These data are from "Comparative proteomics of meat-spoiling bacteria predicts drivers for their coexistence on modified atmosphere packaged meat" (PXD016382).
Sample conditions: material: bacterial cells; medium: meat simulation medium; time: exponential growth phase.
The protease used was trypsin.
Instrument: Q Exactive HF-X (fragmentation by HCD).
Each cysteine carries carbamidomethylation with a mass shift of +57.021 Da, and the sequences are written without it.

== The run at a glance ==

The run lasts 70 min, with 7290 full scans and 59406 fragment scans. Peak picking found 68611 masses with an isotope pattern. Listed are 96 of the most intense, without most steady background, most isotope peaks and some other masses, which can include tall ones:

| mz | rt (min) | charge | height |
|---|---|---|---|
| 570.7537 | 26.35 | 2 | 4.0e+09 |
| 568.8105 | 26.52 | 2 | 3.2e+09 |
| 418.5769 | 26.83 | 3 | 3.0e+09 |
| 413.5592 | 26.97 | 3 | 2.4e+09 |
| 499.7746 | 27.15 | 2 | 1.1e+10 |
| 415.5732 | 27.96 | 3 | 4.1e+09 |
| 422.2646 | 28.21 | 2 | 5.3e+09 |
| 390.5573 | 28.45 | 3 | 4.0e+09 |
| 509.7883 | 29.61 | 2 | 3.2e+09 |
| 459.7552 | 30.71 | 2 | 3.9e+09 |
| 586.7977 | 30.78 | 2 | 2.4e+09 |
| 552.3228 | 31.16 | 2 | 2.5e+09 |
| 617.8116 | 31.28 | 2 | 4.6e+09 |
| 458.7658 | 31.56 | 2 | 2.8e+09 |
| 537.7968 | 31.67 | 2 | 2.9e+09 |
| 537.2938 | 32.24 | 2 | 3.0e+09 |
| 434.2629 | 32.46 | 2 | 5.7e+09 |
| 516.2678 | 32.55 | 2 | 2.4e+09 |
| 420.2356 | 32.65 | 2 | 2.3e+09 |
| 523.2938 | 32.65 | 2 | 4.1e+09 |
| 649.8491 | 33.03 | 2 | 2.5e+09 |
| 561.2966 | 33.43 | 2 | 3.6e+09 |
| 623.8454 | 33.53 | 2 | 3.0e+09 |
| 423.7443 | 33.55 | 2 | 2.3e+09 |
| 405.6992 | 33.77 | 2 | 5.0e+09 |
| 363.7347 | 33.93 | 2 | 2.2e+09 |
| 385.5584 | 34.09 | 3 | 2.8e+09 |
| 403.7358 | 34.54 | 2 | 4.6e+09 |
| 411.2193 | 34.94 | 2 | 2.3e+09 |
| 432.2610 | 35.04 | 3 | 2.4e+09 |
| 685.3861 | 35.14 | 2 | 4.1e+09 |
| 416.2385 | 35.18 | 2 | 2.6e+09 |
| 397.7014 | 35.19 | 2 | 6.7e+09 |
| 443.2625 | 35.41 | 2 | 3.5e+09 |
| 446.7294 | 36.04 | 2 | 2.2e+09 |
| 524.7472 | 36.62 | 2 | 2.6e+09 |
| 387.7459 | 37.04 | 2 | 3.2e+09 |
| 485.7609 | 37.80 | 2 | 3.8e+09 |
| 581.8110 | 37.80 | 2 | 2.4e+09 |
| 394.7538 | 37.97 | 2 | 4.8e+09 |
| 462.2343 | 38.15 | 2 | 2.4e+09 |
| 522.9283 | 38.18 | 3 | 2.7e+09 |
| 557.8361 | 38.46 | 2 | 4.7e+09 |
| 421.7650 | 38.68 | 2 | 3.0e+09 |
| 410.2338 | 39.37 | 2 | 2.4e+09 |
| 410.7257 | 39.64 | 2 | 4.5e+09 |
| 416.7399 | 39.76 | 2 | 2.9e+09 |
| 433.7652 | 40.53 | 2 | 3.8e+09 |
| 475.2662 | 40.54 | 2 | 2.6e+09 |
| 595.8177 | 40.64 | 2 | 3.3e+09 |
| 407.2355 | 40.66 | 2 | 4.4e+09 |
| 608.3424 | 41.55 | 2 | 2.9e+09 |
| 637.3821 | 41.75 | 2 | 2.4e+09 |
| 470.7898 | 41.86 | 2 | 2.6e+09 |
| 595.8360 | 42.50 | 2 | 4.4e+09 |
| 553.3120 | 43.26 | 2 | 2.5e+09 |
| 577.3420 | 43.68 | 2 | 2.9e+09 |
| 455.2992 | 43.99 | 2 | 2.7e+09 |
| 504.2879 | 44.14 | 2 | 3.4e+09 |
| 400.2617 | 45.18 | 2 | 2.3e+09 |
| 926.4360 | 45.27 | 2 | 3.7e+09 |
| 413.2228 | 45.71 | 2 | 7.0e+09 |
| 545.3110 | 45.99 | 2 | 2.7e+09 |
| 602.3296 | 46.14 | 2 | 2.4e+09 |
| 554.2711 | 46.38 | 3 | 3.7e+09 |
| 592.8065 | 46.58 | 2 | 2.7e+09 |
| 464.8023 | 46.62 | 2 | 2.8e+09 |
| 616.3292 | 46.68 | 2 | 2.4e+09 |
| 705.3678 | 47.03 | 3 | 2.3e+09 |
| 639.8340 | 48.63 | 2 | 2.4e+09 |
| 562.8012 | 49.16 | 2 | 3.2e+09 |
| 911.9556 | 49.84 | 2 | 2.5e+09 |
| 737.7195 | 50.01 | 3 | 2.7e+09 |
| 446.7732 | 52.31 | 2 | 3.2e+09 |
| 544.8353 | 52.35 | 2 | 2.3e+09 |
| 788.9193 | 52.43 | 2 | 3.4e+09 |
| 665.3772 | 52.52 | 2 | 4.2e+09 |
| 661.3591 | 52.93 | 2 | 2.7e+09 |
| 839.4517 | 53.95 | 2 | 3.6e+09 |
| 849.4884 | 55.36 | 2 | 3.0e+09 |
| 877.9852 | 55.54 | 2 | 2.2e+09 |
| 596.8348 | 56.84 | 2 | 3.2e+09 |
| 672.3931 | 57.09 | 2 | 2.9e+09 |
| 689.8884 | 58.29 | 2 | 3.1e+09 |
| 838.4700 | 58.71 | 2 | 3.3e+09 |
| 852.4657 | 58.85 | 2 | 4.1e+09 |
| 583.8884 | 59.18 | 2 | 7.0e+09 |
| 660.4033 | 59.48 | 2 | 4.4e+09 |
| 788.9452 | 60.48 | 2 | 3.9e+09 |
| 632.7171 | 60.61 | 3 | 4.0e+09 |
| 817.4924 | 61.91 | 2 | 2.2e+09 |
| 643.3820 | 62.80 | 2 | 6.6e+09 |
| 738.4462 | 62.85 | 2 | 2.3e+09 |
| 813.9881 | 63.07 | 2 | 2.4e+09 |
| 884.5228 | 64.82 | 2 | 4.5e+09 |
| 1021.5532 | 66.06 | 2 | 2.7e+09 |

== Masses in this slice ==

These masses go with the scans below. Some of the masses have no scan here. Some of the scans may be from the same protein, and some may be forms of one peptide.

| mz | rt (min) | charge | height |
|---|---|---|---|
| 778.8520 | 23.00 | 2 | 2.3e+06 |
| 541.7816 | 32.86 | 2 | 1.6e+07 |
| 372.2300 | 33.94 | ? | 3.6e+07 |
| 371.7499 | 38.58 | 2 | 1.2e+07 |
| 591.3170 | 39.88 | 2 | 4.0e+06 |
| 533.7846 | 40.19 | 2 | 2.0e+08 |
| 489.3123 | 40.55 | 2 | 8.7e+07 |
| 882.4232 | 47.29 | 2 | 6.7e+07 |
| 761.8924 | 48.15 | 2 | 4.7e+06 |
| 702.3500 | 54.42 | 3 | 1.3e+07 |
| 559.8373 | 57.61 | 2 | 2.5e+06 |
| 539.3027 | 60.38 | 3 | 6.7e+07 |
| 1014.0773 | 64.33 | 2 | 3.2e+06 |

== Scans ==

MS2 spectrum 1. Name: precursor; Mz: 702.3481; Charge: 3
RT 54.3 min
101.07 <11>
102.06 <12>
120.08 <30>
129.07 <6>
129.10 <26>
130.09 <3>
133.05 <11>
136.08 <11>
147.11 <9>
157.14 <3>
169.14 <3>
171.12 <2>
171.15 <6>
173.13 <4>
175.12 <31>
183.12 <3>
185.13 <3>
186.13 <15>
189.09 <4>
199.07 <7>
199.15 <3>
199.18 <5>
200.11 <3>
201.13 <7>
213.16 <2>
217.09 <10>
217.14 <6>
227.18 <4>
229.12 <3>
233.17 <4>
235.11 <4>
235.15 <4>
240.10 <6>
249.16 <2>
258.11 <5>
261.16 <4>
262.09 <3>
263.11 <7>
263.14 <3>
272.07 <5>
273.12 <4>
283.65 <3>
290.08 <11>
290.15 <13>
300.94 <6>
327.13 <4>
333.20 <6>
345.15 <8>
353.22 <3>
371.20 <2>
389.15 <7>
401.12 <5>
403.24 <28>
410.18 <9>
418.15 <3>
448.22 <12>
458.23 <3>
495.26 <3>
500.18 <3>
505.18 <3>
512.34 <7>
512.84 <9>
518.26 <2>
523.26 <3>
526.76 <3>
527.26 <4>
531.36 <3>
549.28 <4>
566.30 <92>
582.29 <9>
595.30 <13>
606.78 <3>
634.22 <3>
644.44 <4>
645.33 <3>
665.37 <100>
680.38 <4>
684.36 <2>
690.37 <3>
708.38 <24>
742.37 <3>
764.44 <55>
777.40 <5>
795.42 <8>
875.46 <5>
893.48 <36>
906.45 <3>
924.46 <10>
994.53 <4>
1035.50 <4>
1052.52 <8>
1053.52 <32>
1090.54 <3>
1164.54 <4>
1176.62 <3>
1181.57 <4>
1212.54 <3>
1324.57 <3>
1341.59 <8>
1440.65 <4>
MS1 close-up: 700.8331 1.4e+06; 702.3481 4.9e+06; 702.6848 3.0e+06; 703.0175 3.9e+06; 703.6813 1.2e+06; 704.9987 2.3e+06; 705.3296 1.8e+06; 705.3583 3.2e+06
Interpreted peaks:
- y1 +R, 175.12
- y2 +D, 290.15
- y3 +L, 403.24
- y4 +Y, 566.30
- y4++, 283.65
- y5 +V, 665.37
- y6 +V, 764.44
- y7 +E, 893.48
- y8 +C, 1053.52
- y8++, 527.26
- y9 +Q, 1181.57
- b2 +GK, 186.13
- b3 +F, 333.20
- b4 +D, 448.22
- b5 +F, 595.30
- b6 +L, 708.38
- b7 +S, 795.42
- b8 +E, 924.46
- b9 +Q, 1052.52
- b9++, 526.76
- b10 +C, 1212.54
- b10++, 606.78
- b11 +E, 1341.59
- y2-NH3, 273.12
- y4-NH3, 549.28
- y7-H2O, 875.46
- y8-H2O, 1035.50
- y8-H2O++, 518.26
- y9-NH3, 1164.54
- y9-H2O++, 582.29
- b6-H2O, 690.37
- b7-H2O, 777.40
- b8-H2O, 906.45
- b11-NH3, 1324.57
- a6, 680.38
- int VV-CO, 171.15
- int LS-CO, 173.13
- int LS-H2O, 183.12
- int SE-CO, 189.09
- int SE-H2O, 199.07
- int VV, 199.15
- int LS, 201.13
- int SE, 217.09
- int EV, 229.12
- int FL-CO, 233.17
- int FD-CO, 235.11
- int VY-CO, 235.15
- int EQ-H2O, 240.10
- int EQ, 258.11
- int FL, 261.16
- int CE-CO, 262.09
- int FD, 263.11
- int VY, 263.14
- int CE-H2O, 272.07
- int CE, 290.08
- int SEQ-H2O, 327.13
- int SEQ, 345.15
- int CEV, 389.15
- int FDF, 410.18
- int EQC, 418.15
- int LSEQ, 458.23
- int SEQC, 505.18
- int FDFL, 523.26
- Q immonium, 101.07
- E immonium, 102.06
- F immonium, 120.08
- C(cam) immonium, 133.05
- Y immonium, 136.08
Call: GKFDFLSEQCEVVYLDR
Confidence: near certain
Source protein: Glycerol-3-phosphate cytidylyltransferase (tagD, A0A1D2L505)

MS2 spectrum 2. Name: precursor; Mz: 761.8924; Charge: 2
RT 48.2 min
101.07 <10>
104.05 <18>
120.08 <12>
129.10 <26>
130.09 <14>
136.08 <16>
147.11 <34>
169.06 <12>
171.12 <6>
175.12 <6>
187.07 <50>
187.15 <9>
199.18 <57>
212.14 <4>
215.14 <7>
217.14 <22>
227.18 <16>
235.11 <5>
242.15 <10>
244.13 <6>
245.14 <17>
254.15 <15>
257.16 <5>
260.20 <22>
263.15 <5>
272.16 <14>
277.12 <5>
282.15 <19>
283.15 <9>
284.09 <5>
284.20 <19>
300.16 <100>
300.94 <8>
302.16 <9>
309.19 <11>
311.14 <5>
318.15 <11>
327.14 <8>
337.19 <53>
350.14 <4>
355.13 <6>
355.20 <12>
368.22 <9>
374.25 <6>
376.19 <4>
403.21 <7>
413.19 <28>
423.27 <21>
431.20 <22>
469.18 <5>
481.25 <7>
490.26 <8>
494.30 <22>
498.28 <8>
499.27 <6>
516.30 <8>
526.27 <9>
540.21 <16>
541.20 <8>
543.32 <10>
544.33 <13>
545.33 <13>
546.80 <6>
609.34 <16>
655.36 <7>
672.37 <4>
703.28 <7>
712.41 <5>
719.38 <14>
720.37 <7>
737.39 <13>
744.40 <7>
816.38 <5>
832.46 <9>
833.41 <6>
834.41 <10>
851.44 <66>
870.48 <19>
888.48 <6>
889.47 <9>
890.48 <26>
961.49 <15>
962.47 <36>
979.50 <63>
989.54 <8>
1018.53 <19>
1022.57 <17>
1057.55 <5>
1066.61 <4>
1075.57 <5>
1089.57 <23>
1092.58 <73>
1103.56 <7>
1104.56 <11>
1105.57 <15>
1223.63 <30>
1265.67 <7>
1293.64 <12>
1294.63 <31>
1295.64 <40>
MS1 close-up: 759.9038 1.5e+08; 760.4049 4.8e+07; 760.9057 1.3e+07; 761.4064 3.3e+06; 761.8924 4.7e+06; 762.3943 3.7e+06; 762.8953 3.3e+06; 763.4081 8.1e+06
Interpreted peaks:
- y1 +K, 147.11
- y2 +L, 260.20
- y3 +Y, 423.27
- y4 +A, 494.30
- y5 +D, 609.34
- y6 +Q, 737.39
- y7 +N, 851.44
- y8 +Q, 979.50
- y8++, 490.26
- y9 +L, 1092.58
- y9++, 546.80
- y10 +M, 1223.63
- b2 +EG, 187.07
- b3 +L, 300.16
- b4 +M, 431.20
- y1-H2O, 129.10
- y1-NH3, 130.09
- y6-H2O, 719.38
- y6-NH3, 720.37
- y7-NH3, 834.41
- y8-H2O, 961.49
- y8-NH3, 962.47
- y8-H2O++, 481.25
- y9-NH3, 1075.57
- b2-H2O, 169.06
- b3-H2O, 282.15
- b4-H2O, 413.19
- b5-H2O, 526.27
- a3, 272.16
- a4, 403.21
- int GL, 171.12
- int LM-CO, 217.14
- int AY, 235.11
- int LQ, 242.15
- int LM, 245.14
- int GLM, 302.16
- int DAY, 350.14
- Q immonium, 101.07
- M immonium, 104.05
- Y immonium, 136.08
Call: EGLMLQNQDAYLK
Confidence: near certain
Source protein: DNA repair protein RadA (radA, A0A1D2KGY7)

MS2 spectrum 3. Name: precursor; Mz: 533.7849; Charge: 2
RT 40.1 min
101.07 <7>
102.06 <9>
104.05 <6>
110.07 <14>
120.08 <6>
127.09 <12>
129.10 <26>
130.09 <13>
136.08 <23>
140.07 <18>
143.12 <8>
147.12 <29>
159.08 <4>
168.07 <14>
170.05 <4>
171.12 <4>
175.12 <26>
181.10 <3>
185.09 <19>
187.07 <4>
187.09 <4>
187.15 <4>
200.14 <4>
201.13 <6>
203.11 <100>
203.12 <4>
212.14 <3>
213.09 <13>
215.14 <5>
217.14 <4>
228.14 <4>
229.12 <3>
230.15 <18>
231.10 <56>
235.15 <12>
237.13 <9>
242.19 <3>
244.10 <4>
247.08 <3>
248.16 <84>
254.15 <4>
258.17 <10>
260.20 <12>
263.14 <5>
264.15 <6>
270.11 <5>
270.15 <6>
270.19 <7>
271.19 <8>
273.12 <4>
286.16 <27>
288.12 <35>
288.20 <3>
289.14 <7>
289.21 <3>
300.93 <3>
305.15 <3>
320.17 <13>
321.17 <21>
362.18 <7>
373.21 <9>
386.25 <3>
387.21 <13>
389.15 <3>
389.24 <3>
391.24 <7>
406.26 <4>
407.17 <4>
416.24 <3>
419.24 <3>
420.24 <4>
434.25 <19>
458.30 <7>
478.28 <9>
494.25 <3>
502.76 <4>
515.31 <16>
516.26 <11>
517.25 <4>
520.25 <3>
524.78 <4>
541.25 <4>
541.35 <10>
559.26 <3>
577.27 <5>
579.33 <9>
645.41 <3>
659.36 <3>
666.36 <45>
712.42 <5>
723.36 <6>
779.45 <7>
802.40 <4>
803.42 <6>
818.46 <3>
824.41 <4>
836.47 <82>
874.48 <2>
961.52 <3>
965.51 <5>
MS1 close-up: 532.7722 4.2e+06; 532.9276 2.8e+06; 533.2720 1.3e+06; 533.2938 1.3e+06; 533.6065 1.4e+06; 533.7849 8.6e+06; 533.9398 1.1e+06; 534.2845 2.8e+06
Interpreted peaks:
- y1 +K, 147.12
- y2 +I, 260.20
- y3 +M, 391.24
- y4 +S, 478.28
- y5 +T, 579.33
- y6 +S, 666.36
- y7 +I, 779.45
- y8 +G, 836.47
- y9 +E, 965.51
- b2 +TE, 231.10
- b3 +G, 288.12
- y1-H2O, 129.10
- y1-NH3, 130.09
- y2-H2O, 242.19
- y8-H2O, 818.46
- b2-H2O, 213.09
- b3-H2O, 270.11
- a2, 203.11
- p-H2O++, 524.78
- int STSM, 407.17
- E immonium, 102.06
- M immonium, 104.05
Call: TEGISTSMIK
Confidence: near certain
Source protein: Glycerol-3-phosphate cytidylyltransferase (tagD, A0A1D2L505)

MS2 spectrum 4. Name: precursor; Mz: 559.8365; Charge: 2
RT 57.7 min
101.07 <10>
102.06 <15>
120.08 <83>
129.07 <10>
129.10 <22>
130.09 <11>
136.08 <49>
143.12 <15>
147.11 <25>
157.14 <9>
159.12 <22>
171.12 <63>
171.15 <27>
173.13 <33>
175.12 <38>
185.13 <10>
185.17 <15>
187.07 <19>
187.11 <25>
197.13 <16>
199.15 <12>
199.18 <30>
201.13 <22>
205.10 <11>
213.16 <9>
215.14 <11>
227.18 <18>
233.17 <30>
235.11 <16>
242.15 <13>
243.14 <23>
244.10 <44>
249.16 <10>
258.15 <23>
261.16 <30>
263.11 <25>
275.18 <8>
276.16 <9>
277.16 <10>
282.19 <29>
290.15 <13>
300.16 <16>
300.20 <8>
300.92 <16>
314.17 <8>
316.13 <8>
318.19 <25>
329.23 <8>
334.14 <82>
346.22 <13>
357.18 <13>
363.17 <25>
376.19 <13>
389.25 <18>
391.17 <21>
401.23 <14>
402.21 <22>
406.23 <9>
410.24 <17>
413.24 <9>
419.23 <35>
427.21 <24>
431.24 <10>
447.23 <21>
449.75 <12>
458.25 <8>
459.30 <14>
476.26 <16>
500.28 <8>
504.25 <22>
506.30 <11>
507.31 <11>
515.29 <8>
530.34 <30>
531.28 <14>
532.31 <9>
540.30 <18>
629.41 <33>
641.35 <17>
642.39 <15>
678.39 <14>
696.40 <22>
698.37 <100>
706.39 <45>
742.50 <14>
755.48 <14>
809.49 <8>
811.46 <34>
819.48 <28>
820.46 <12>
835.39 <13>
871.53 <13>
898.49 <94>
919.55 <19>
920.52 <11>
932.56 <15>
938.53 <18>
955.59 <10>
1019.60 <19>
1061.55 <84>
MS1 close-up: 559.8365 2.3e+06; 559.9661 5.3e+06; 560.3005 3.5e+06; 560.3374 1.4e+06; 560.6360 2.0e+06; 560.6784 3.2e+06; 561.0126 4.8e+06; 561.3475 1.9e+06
Interpreted peaks:
- y1 +K, 147.11
- y2 +E, 276.16
- y3 +L, 389.25
- y6 +M(ox)AV, 706.39
- y7 +I, 819.48
- y7++, 410.24
- y8 +L, 932.56
- y9 +S, 1019.60
- b2 +VS, 187.11
- b3 +L, 300.20
- y1-H2O, 129.10
- y1-NH3, 130.09
- y2-H2O, 258.15
- y6-CH4SO, 642.39
- y7-CH4SO, 755.48
- b3-H2O, 282.19
- a2, 159.12
- E immonium, 102.06
Call: VSLIM(ox)AVLEK
Confidence: very likely
Source protein: DNA repair protein RadA (radA, A0A1D2KGY7)
Further peaks fit a co-eluting peptide: IGADFLYSLGTLHDR, charge 3, m/z 559.97; its peaks: b2 171.12, y1 175.12, b3 242.15, y2 290.15, b4 357.18, y3 427.21, b5 504.25, y4 540.30, y5 641.35, y6 698.37, y7 811.46, y8 898.49, y9 1061.55

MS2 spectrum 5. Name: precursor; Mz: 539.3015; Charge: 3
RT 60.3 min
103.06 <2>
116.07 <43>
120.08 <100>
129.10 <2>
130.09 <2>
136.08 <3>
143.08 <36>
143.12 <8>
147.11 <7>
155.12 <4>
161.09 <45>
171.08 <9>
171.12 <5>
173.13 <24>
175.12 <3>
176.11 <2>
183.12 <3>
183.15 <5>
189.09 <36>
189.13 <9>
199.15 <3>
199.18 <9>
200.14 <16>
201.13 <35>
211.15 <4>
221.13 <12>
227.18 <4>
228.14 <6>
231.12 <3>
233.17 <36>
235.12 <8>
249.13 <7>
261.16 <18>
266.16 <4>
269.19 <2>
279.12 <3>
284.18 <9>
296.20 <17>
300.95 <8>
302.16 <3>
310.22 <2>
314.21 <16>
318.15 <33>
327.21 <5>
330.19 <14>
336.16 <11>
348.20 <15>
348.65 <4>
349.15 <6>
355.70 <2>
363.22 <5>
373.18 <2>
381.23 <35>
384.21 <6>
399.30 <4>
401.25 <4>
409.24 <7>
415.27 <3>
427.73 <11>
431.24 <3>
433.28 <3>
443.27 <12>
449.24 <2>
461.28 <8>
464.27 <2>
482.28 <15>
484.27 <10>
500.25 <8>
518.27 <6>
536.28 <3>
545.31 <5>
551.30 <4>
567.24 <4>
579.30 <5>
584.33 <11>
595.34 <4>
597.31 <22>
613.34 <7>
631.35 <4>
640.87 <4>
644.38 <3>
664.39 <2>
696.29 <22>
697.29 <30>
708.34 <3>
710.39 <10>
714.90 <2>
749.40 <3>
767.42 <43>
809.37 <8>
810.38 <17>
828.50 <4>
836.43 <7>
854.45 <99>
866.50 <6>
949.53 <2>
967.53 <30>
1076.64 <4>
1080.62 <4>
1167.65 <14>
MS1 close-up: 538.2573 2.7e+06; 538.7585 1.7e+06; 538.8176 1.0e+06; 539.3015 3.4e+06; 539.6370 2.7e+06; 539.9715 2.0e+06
Interpreted peaks:
- y1 +K, 147.11
- y2 +H, 284.18
- y3 +P, 381.23
- y4 +T, 482.28
- y5 +D, 597.31
- y6 +L, 710.39
- y6++, 355.70
- y7 +G, 767.42
- y7++, 384.21
- y8 +S, 854.45
- y8++, 427.73
- y9 +I, 967.53
- y9++, 484.27
- y10 +L, 1080.62
- y11 +S, 1167.65
- y11++, 584.33
- y12++ +L, 640.87
- b2 +ST, 189.09
- b3 +F, 336.16
- b4 +L, 449.24
- b5 +S, 536.28
- y1-H2O, 129.10
- y1-NH3, 130.09
- y2-H2O, 266.16
- y3-H2O, 363.22
- y4-H2O, 464.27
- y5-H2O, 579.30
- y7-H2O, 749.40
- y8-H2O, 836.43
- y9-H2O, 949.53
- b2-H2O, 171.08
- b3-H2O, 318.15
- b4-H2O, 431.24
- b5-H2O, 518.27
- b6-H2O, 631.35
- a2, 161.09
- int GL-CO, 143.12
- int GL, 171.12
- int LS-CO, 173.13
- int LS-H2O, 183.12
- int LI-CO, 199.18
- int LS, 201.13
- int TF-CO, 221.13
- int LI, 227.18
- int TF-H2O, 231.12
- int FL-CO, 233.17
- int PH, 235.12
- int TF, 249.13
- int FL, 261.16
- int LSL-H2O, 296.20
- int LSL, 314.21
- int FLS-H2O, 330.19
- int FLS, 348.20
- int SGLD, 373.18
- int SLIS, 401.25
- int FLSL, 461.28
- F immonium, 120.08
Call: STFLSLISGLDTPHK
Confidence: near certain
Source protein: ABC transporter ATP-binding protein (yclH, A0A1D2LP82)

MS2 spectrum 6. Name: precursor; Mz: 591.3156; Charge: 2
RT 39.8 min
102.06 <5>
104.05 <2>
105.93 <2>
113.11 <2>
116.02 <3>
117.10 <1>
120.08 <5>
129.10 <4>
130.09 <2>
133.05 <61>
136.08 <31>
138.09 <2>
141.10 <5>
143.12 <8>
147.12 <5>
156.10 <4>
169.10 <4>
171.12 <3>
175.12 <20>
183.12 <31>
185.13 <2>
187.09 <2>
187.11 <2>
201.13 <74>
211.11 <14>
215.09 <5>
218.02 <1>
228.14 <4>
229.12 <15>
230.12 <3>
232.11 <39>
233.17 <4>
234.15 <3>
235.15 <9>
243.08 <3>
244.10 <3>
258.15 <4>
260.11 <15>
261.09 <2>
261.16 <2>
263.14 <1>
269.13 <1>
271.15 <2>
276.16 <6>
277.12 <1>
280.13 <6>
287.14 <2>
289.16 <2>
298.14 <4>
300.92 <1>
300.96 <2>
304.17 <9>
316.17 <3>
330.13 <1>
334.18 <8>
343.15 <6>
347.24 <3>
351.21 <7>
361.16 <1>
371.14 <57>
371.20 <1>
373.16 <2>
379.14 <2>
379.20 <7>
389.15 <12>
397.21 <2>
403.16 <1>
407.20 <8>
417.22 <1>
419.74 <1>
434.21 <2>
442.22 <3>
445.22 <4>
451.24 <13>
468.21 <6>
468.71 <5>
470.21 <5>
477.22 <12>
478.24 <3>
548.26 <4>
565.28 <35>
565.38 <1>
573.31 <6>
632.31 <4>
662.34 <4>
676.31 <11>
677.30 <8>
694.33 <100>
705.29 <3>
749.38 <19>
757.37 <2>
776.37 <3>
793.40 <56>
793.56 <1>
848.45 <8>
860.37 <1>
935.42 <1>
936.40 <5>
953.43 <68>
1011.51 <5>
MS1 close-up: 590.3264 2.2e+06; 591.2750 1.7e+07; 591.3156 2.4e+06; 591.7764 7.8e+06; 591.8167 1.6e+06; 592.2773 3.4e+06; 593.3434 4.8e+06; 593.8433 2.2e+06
Interpreted peaks:
- y1 +K, 147.12
- y3 +SI, 347.24
- y6 +GEE, 662.34
- y7 +S, 749.38
- y8 +V, 848.45
- y9 +Y, 1011.51
- b2 +GL, 171.12
- b3 +Y, 334.18
- y1-H2O, 129.10
- y1-NH3, 130.09
- b3-H2O, 316.17
- a2, 143.12
- E immonium, 102.06
- Y immonium, 136.08
Call: GLYVSGEESIK
Confidence: very likely
Source protein: DNA repair protein RadA (radA, A0A1D2KGY7)

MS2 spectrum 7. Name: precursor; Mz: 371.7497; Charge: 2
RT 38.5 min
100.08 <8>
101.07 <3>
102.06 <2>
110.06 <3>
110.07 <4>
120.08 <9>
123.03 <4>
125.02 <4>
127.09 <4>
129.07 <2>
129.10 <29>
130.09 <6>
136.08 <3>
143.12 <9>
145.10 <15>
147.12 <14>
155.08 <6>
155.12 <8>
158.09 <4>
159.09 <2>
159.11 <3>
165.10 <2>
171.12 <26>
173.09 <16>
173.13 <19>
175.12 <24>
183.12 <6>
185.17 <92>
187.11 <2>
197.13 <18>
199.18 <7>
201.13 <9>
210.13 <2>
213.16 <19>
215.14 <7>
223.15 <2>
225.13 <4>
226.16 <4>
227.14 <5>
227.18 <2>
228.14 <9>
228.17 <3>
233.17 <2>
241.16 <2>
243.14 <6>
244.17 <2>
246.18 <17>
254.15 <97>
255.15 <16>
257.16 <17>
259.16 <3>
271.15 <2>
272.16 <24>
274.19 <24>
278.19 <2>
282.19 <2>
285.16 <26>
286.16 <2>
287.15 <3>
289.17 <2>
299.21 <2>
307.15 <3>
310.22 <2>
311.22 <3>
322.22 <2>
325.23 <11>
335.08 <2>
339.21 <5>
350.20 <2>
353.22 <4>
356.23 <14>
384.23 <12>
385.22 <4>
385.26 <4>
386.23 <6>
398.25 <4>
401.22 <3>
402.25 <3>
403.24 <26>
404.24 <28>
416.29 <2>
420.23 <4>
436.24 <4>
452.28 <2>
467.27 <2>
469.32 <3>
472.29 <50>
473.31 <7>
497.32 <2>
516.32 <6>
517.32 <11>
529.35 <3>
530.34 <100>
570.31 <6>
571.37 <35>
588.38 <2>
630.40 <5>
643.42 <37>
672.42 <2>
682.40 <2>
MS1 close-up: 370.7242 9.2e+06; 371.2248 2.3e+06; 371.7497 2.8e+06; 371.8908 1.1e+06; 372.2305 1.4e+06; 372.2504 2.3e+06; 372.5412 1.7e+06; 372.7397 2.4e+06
Interpreted peaks:
- y1 +K, 147.12
- y2 +V, 246.18
- y6, 530.34
- y7 +L, 643.42
- y7++, 322.22
- b2 +VL, 213.16
- b5 +GGG, 384.23
- b6 +L, 497.32
- y1-H2O, 129.10
- y1-NH3, 130.09
- y2-H2O, 228.17
- a2, 185.17
- a5, 356.23
- a6, 469.32
- int LGG, 228.14
- int LGGG, 285.16
Call: VLGGGLVK
Confidence: near certain
Source protein: DNA repair protein RadA (radA, A0A1D2KGY7)

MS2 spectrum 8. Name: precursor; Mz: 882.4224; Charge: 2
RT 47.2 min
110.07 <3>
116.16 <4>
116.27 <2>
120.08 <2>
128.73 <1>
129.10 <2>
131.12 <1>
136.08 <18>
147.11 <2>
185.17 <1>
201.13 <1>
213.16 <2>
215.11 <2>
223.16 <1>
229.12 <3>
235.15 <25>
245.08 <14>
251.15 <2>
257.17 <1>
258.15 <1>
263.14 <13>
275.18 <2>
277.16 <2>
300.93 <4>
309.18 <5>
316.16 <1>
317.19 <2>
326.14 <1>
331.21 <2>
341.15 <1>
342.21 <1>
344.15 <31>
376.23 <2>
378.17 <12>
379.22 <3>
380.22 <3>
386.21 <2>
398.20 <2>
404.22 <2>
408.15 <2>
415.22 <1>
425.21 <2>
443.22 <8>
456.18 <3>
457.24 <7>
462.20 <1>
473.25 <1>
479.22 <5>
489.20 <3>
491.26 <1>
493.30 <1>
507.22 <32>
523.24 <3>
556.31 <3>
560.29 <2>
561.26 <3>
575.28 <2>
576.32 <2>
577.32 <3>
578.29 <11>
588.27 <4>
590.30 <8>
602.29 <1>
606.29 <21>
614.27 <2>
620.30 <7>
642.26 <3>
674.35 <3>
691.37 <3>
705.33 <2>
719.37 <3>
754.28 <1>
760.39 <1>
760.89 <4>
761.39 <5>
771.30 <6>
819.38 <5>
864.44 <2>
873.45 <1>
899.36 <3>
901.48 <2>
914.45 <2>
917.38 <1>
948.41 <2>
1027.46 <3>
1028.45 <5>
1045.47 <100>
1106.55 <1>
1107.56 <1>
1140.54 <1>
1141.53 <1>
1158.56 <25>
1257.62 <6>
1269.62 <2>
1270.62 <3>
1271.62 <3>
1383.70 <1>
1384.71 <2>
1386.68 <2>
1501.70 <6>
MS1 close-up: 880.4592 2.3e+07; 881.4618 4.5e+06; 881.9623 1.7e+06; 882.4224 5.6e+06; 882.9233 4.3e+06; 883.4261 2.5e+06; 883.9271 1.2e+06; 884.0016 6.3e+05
Interpreted peaks:
- y1 +K, 147.11
- y2 +Q, 275.18
- y3 +E, 404.22
- y4 +W, 590.30
- y5 +D, 705.33
- y6 +N, 819.38
- y7 +E, 948.41
- y8 +P, 1045.47
- y8++, 523.24
- y9 +I, 1158.56
- y10 +V, 1257.62
- y11 +E, 1386.68
- y12 +D, 1501.70
- b2 +YV, 263.14
- b3 +D, 378.17
- b4 +E, 507.22
- b5 +V, 606.29
- b6 +I, 719.37
- y1-H2O, 129.10
- y2-H2O, 257.17
- y2-NH3, 258.15
- y3-H2O, 386.21
- y8-H2O, 1027.46
- y8-NH3, 1028.45
- y9-H2O, 1140.54
- y9-NH3, 1141.53
- b4-H2O, 489.20
- b5-H2O, 588.27
- a2, 235.15
- a4, 479.22
- a5, 578.29
- a6, 691.37
- int VI-CO, 185.17
- int EV-CO, 201.13
- int VI, 213.16
- int VD, 215.11
- int EV, 229.12
- int DE, 245.08
- int VDE-H2O, 326.14
- int PEN, 341.15
- int EVI, 342.21
- int VDE, 344.15
- int VDEV, 443.22
- int PEND, 456.18
- int DEVI, 457.24
- int PENDW, 642.26
- int PENDWE, 771.30
- Y immonium, 136.08
Call: YVDEVIPENDWEQK
Confidence: near certain
Source protein: Glycerol-3-phosphate cytidylyltransferase (tagD, A0A1D2L505)

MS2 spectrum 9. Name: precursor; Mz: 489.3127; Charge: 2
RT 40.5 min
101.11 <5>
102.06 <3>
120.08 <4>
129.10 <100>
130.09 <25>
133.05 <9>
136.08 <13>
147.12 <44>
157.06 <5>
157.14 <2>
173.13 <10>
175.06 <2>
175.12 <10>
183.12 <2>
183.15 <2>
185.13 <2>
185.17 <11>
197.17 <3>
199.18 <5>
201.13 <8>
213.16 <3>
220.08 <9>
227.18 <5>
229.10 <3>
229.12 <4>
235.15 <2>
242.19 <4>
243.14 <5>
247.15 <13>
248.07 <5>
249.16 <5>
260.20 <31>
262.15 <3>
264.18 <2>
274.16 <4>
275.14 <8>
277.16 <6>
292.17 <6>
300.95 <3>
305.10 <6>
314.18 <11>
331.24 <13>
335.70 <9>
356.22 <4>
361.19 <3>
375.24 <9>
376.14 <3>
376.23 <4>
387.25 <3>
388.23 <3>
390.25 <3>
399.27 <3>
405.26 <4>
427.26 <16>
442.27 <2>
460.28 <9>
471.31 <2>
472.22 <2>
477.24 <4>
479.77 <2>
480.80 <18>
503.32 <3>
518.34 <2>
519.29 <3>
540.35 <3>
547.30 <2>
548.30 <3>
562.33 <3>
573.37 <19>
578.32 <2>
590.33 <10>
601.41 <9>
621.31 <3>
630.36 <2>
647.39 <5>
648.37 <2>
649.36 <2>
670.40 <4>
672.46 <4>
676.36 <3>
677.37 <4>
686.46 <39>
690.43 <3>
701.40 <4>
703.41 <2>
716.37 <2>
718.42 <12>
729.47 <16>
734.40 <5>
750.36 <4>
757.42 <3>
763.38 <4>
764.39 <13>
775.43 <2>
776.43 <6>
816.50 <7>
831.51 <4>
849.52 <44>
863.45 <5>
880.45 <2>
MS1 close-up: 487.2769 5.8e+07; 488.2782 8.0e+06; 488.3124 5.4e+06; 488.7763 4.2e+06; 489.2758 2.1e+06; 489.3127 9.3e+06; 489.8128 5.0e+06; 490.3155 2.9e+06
Interpreted peaks:
- y1 +K, 147.12
- y2 +I, 260.20
- y3 +A, 331.24
- y4 +E, 460.28
- y5 +L, 573.37
- y6 +I, 686.46
- y7 +Y, 849.52
- b2 +KY, 292.17
- b3 +I, 405.26
- b4 +L, 518.34
- b5 +E, 647.39
- b6 +A, 718.42
- b7 +I, 831.51
- y1-H2O, 129.10
- y1-NH3, 130.09
- y2-H2O, 242.19
- y4-H2O, 442.27
- b2-H2O, 274.16
- b2-NH3, 275.14
- b3-H2O, 387.25
- b3-NH3, 388.23
- b5-NH3, 630.36
- b6-NH3, 701.40
- a1, 101.11
- a2, 264.18
- a6, 690.43
- p-NH3++, 480.80
- int AI-CO, 157.14
- int AI, 185.13
- int IL-CO, 199.18
- int IL, 227.18
- int LE, 243.14
- int YI-CO, 249.16
- int YI, 277.16
- int LEA, 314.18
- int ILE, 356.22
- int YIL, 390.25
- int ILEA, 427.26
- int YILE, 519.29
- E immonium, 102.06
- Y immonium, 136.08
Call: KYILEAIK
Confidence: very likely
Competing matches: KYILEALK, long shot
The I/L forms fit the peaks equally well.
Source protein: Glycerol-3-phosphate cytidylyltransferase (tagD, A0A1D2L505)

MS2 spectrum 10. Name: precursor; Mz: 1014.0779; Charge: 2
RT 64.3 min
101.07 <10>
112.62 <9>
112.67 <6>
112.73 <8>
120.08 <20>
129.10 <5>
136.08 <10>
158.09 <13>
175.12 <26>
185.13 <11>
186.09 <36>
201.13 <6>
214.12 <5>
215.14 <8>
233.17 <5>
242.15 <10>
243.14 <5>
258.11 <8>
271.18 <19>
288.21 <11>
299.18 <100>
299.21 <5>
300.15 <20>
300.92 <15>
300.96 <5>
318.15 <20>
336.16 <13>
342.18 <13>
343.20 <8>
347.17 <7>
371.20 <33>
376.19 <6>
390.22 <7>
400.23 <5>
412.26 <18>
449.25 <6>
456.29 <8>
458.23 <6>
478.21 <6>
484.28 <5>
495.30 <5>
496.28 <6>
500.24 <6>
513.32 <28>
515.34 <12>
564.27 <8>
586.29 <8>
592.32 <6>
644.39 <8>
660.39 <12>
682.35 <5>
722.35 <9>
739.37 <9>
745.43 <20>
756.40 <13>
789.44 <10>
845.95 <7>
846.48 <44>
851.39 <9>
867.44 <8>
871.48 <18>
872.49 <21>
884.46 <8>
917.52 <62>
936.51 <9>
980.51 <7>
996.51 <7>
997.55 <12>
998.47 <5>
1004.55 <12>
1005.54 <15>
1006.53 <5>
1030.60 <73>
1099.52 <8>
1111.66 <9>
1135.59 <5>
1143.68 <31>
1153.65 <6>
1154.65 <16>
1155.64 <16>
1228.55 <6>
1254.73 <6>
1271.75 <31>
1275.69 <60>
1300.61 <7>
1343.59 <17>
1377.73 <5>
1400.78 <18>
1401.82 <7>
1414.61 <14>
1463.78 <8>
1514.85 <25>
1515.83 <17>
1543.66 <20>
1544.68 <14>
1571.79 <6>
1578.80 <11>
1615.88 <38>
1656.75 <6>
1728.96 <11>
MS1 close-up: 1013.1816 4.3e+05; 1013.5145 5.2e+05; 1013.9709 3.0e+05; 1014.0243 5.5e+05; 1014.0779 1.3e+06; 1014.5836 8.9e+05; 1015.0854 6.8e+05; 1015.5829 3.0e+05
Interpreted peaks:
- y1 +R, 175.12
- y2 +L, 288.21
- y4 +NL, 515.34
- y5 +E, 644.39
- y6 +T, 745.43
- y7 +T, 846.48
- y8 +A, 917.52
- y9 +L, 1030.60
- y10 +I, 1143.68
- y11 +Q, 1271.75
- y12 +E, 1400.78
- y13 +N, 1514.85
- y14 +T, 1615.88
- y15 +L, 1728.96
- b2 +NA, 186.09
- b3 +L, 299.18
- b4 +L, 412.26
- b7 +TNE, 756.40
- b8 +Q, 884.46
- b9 +I, 997.55
- y11-NH3, 1254.73
- b5-H2O, 495.30
- b5-NH3, 496.28
- b7-NH3, 739.37
- b8-NH3, 867.44
- a2, 158.09
- a3, 271.18
- int LT, 215.14
- int QI, 242.15
- int EQ, 258.11
- int LTNE, 458.23
- Q immonium, 101.07
Call: NALLTNEQILATTENLLR
Confidence: near certain
Source protein: TetR/AcrR family transcriptional regulator (CNY62_00560, A0A1D2LYN6)
Further peaks fit a co-eluting peptide: LADAIEADETFEMLMGDR, charge 2, m/z 1013.97; its peaks: b2 185.13, y3 347.17, b4 371.20, y4 478.21, b5 484.28, y7 851.39, y10 1228.55, y12 1414.61, y13 1543.66, y14 1656.75

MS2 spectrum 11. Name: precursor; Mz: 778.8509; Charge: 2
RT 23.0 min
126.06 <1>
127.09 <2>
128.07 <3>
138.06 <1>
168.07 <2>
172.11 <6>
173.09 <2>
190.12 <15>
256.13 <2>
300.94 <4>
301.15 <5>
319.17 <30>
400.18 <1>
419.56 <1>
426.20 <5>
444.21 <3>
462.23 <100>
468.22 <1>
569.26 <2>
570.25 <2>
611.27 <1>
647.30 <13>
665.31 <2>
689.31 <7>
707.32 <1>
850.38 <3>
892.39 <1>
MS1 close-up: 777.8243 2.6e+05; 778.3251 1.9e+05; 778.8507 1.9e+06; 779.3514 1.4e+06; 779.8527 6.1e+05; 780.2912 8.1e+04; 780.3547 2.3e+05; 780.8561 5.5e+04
Interpreted peaks: none made
Call: not identified

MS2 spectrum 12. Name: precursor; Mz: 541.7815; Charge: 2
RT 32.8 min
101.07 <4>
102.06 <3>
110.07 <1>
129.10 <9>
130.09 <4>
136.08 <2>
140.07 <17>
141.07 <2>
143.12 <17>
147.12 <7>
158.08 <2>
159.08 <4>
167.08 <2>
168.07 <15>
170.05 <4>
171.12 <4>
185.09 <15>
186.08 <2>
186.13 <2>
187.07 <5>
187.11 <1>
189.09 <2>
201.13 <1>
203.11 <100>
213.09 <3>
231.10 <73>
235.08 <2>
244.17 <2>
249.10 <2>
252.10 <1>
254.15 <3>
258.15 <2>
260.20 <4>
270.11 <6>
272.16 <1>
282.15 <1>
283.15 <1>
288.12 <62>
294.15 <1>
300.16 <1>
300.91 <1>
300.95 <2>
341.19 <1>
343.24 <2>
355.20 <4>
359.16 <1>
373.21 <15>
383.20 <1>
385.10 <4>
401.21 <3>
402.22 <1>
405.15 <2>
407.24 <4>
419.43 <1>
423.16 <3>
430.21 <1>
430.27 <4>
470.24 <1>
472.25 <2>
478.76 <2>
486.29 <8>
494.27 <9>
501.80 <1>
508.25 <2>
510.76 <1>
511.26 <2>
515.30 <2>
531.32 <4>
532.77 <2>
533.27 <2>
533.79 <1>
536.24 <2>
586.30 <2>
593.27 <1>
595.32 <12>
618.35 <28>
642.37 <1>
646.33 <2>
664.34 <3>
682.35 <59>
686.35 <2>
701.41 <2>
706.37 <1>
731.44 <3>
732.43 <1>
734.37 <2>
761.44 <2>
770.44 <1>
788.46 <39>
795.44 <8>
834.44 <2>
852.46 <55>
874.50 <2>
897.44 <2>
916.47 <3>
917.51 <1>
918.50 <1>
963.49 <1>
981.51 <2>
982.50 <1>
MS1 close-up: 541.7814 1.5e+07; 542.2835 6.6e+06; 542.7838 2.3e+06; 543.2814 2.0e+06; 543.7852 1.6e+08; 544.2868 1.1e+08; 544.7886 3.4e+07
Compared with scan 3, this peptide measures about 15.99 Da heavier. Recurring here: scan 3's b2, b3, y1 and y2. Shifted by that mass: that scan's y3 to 407.24, y4 to 494.27, y5 to 595.32, y6 to 682.35, y7 to 795.44.
Interpreted peaks:
- y1 +K, 147.12
- y2 +I, 260.20
- y3 +M(ox), 407.24
- y4 +S, 494.27
- y5 +T, 595.32
- y6 +S, 682.35
- y7 +I, 795.44
- y8 +G, 852.46
- y9 +E, 981.51
- b2 +TE, 231.10
- b3 +G, 288.12
- b4 +I, 401.21
- y1-H2O, 129.10
- y1-NH3, 130.09
- y3-CH4SO, 343.24
- y4-CH4SO, 430.27
- y5-CH4SO, 531.32
- y6-CH4SO, 618.35
- y6-H2O, 664.34
- y7-CH4SO, 731.44
- y8-CH4SO, 788.46
- y8-H2O, 834.44
- y9-CH4SO, 917.51
- y9-H2O, 963.49
- b2-H2O, 213.09
- b3-H2O, 270.11
- b4-H2O, 383.20
- a2, 203.11
- a4, 373.21
- p-H2O++, 532.77
- p-NH3++, 533.27
- int GI-CO, 143.12
- int EG-CO, 159.08
- int GI, 171.12
- int EG, 187.07
- int ST, 189.09
- int IS, 201.13
- int SM(ox), 235.08
- int GIS, 258.15
- int EGI-H2O, 282.15
- int EGI, 300.16
- int STSM(ox), 423.16
- E immonium, 102.06
Call: TEGISTSM(ox)IK
Confidence: near certain
Source protein: Glycerol-3-phosphate cytidylyltransferase (tagD, A0A1D2L505)

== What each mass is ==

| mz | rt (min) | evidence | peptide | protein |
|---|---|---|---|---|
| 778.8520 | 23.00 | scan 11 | unlabelled | - |
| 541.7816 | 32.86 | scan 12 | TEGISTSM(ox)IK | tagD |
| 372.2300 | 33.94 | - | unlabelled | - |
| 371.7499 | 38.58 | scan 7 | VLGGGLVK | radA |
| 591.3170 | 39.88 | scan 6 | GLYVSGEESIK | radA |
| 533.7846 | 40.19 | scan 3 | TEGISTSMIK | tagD |
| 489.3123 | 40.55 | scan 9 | KYILEAIK | tagD |
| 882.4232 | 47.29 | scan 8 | YVDEVIPENDWEQK | tagD |
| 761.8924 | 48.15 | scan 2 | EGLMLQNQDAYLK | radA |
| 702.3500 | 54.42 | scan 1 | GKFDFLSEQCEVVYLDR | tagD |
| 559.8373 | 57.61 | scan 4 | VSLIM(ox)AVLEK | radA |
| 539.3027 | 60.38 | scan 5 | STFLSLISGLDTPHK | yclH |
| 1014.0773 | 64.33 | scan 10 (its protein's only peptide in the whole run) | NALLTNEQILATTENLLR | TetR/AcrR family transcriptional regulator (A0A1D2LYN6) (rests on one peptide) |

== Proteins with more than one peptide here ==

- Scans 1, 3, 8, 9 and 12: 4 peptides of Glycerol-3-phosphate cytidylyltransferase (tagD, A0A1D2L505). These scans cover residues 56-77 and 97-123 of its 128 residues.
- Scans 2, 4, 6 and 7: 4 peptides of DNA repair protein RadA (radA, A0A1D2KGY7). These scans cover residues 85-92, 124-134, 337-346 and 348-360 of its 461 residues.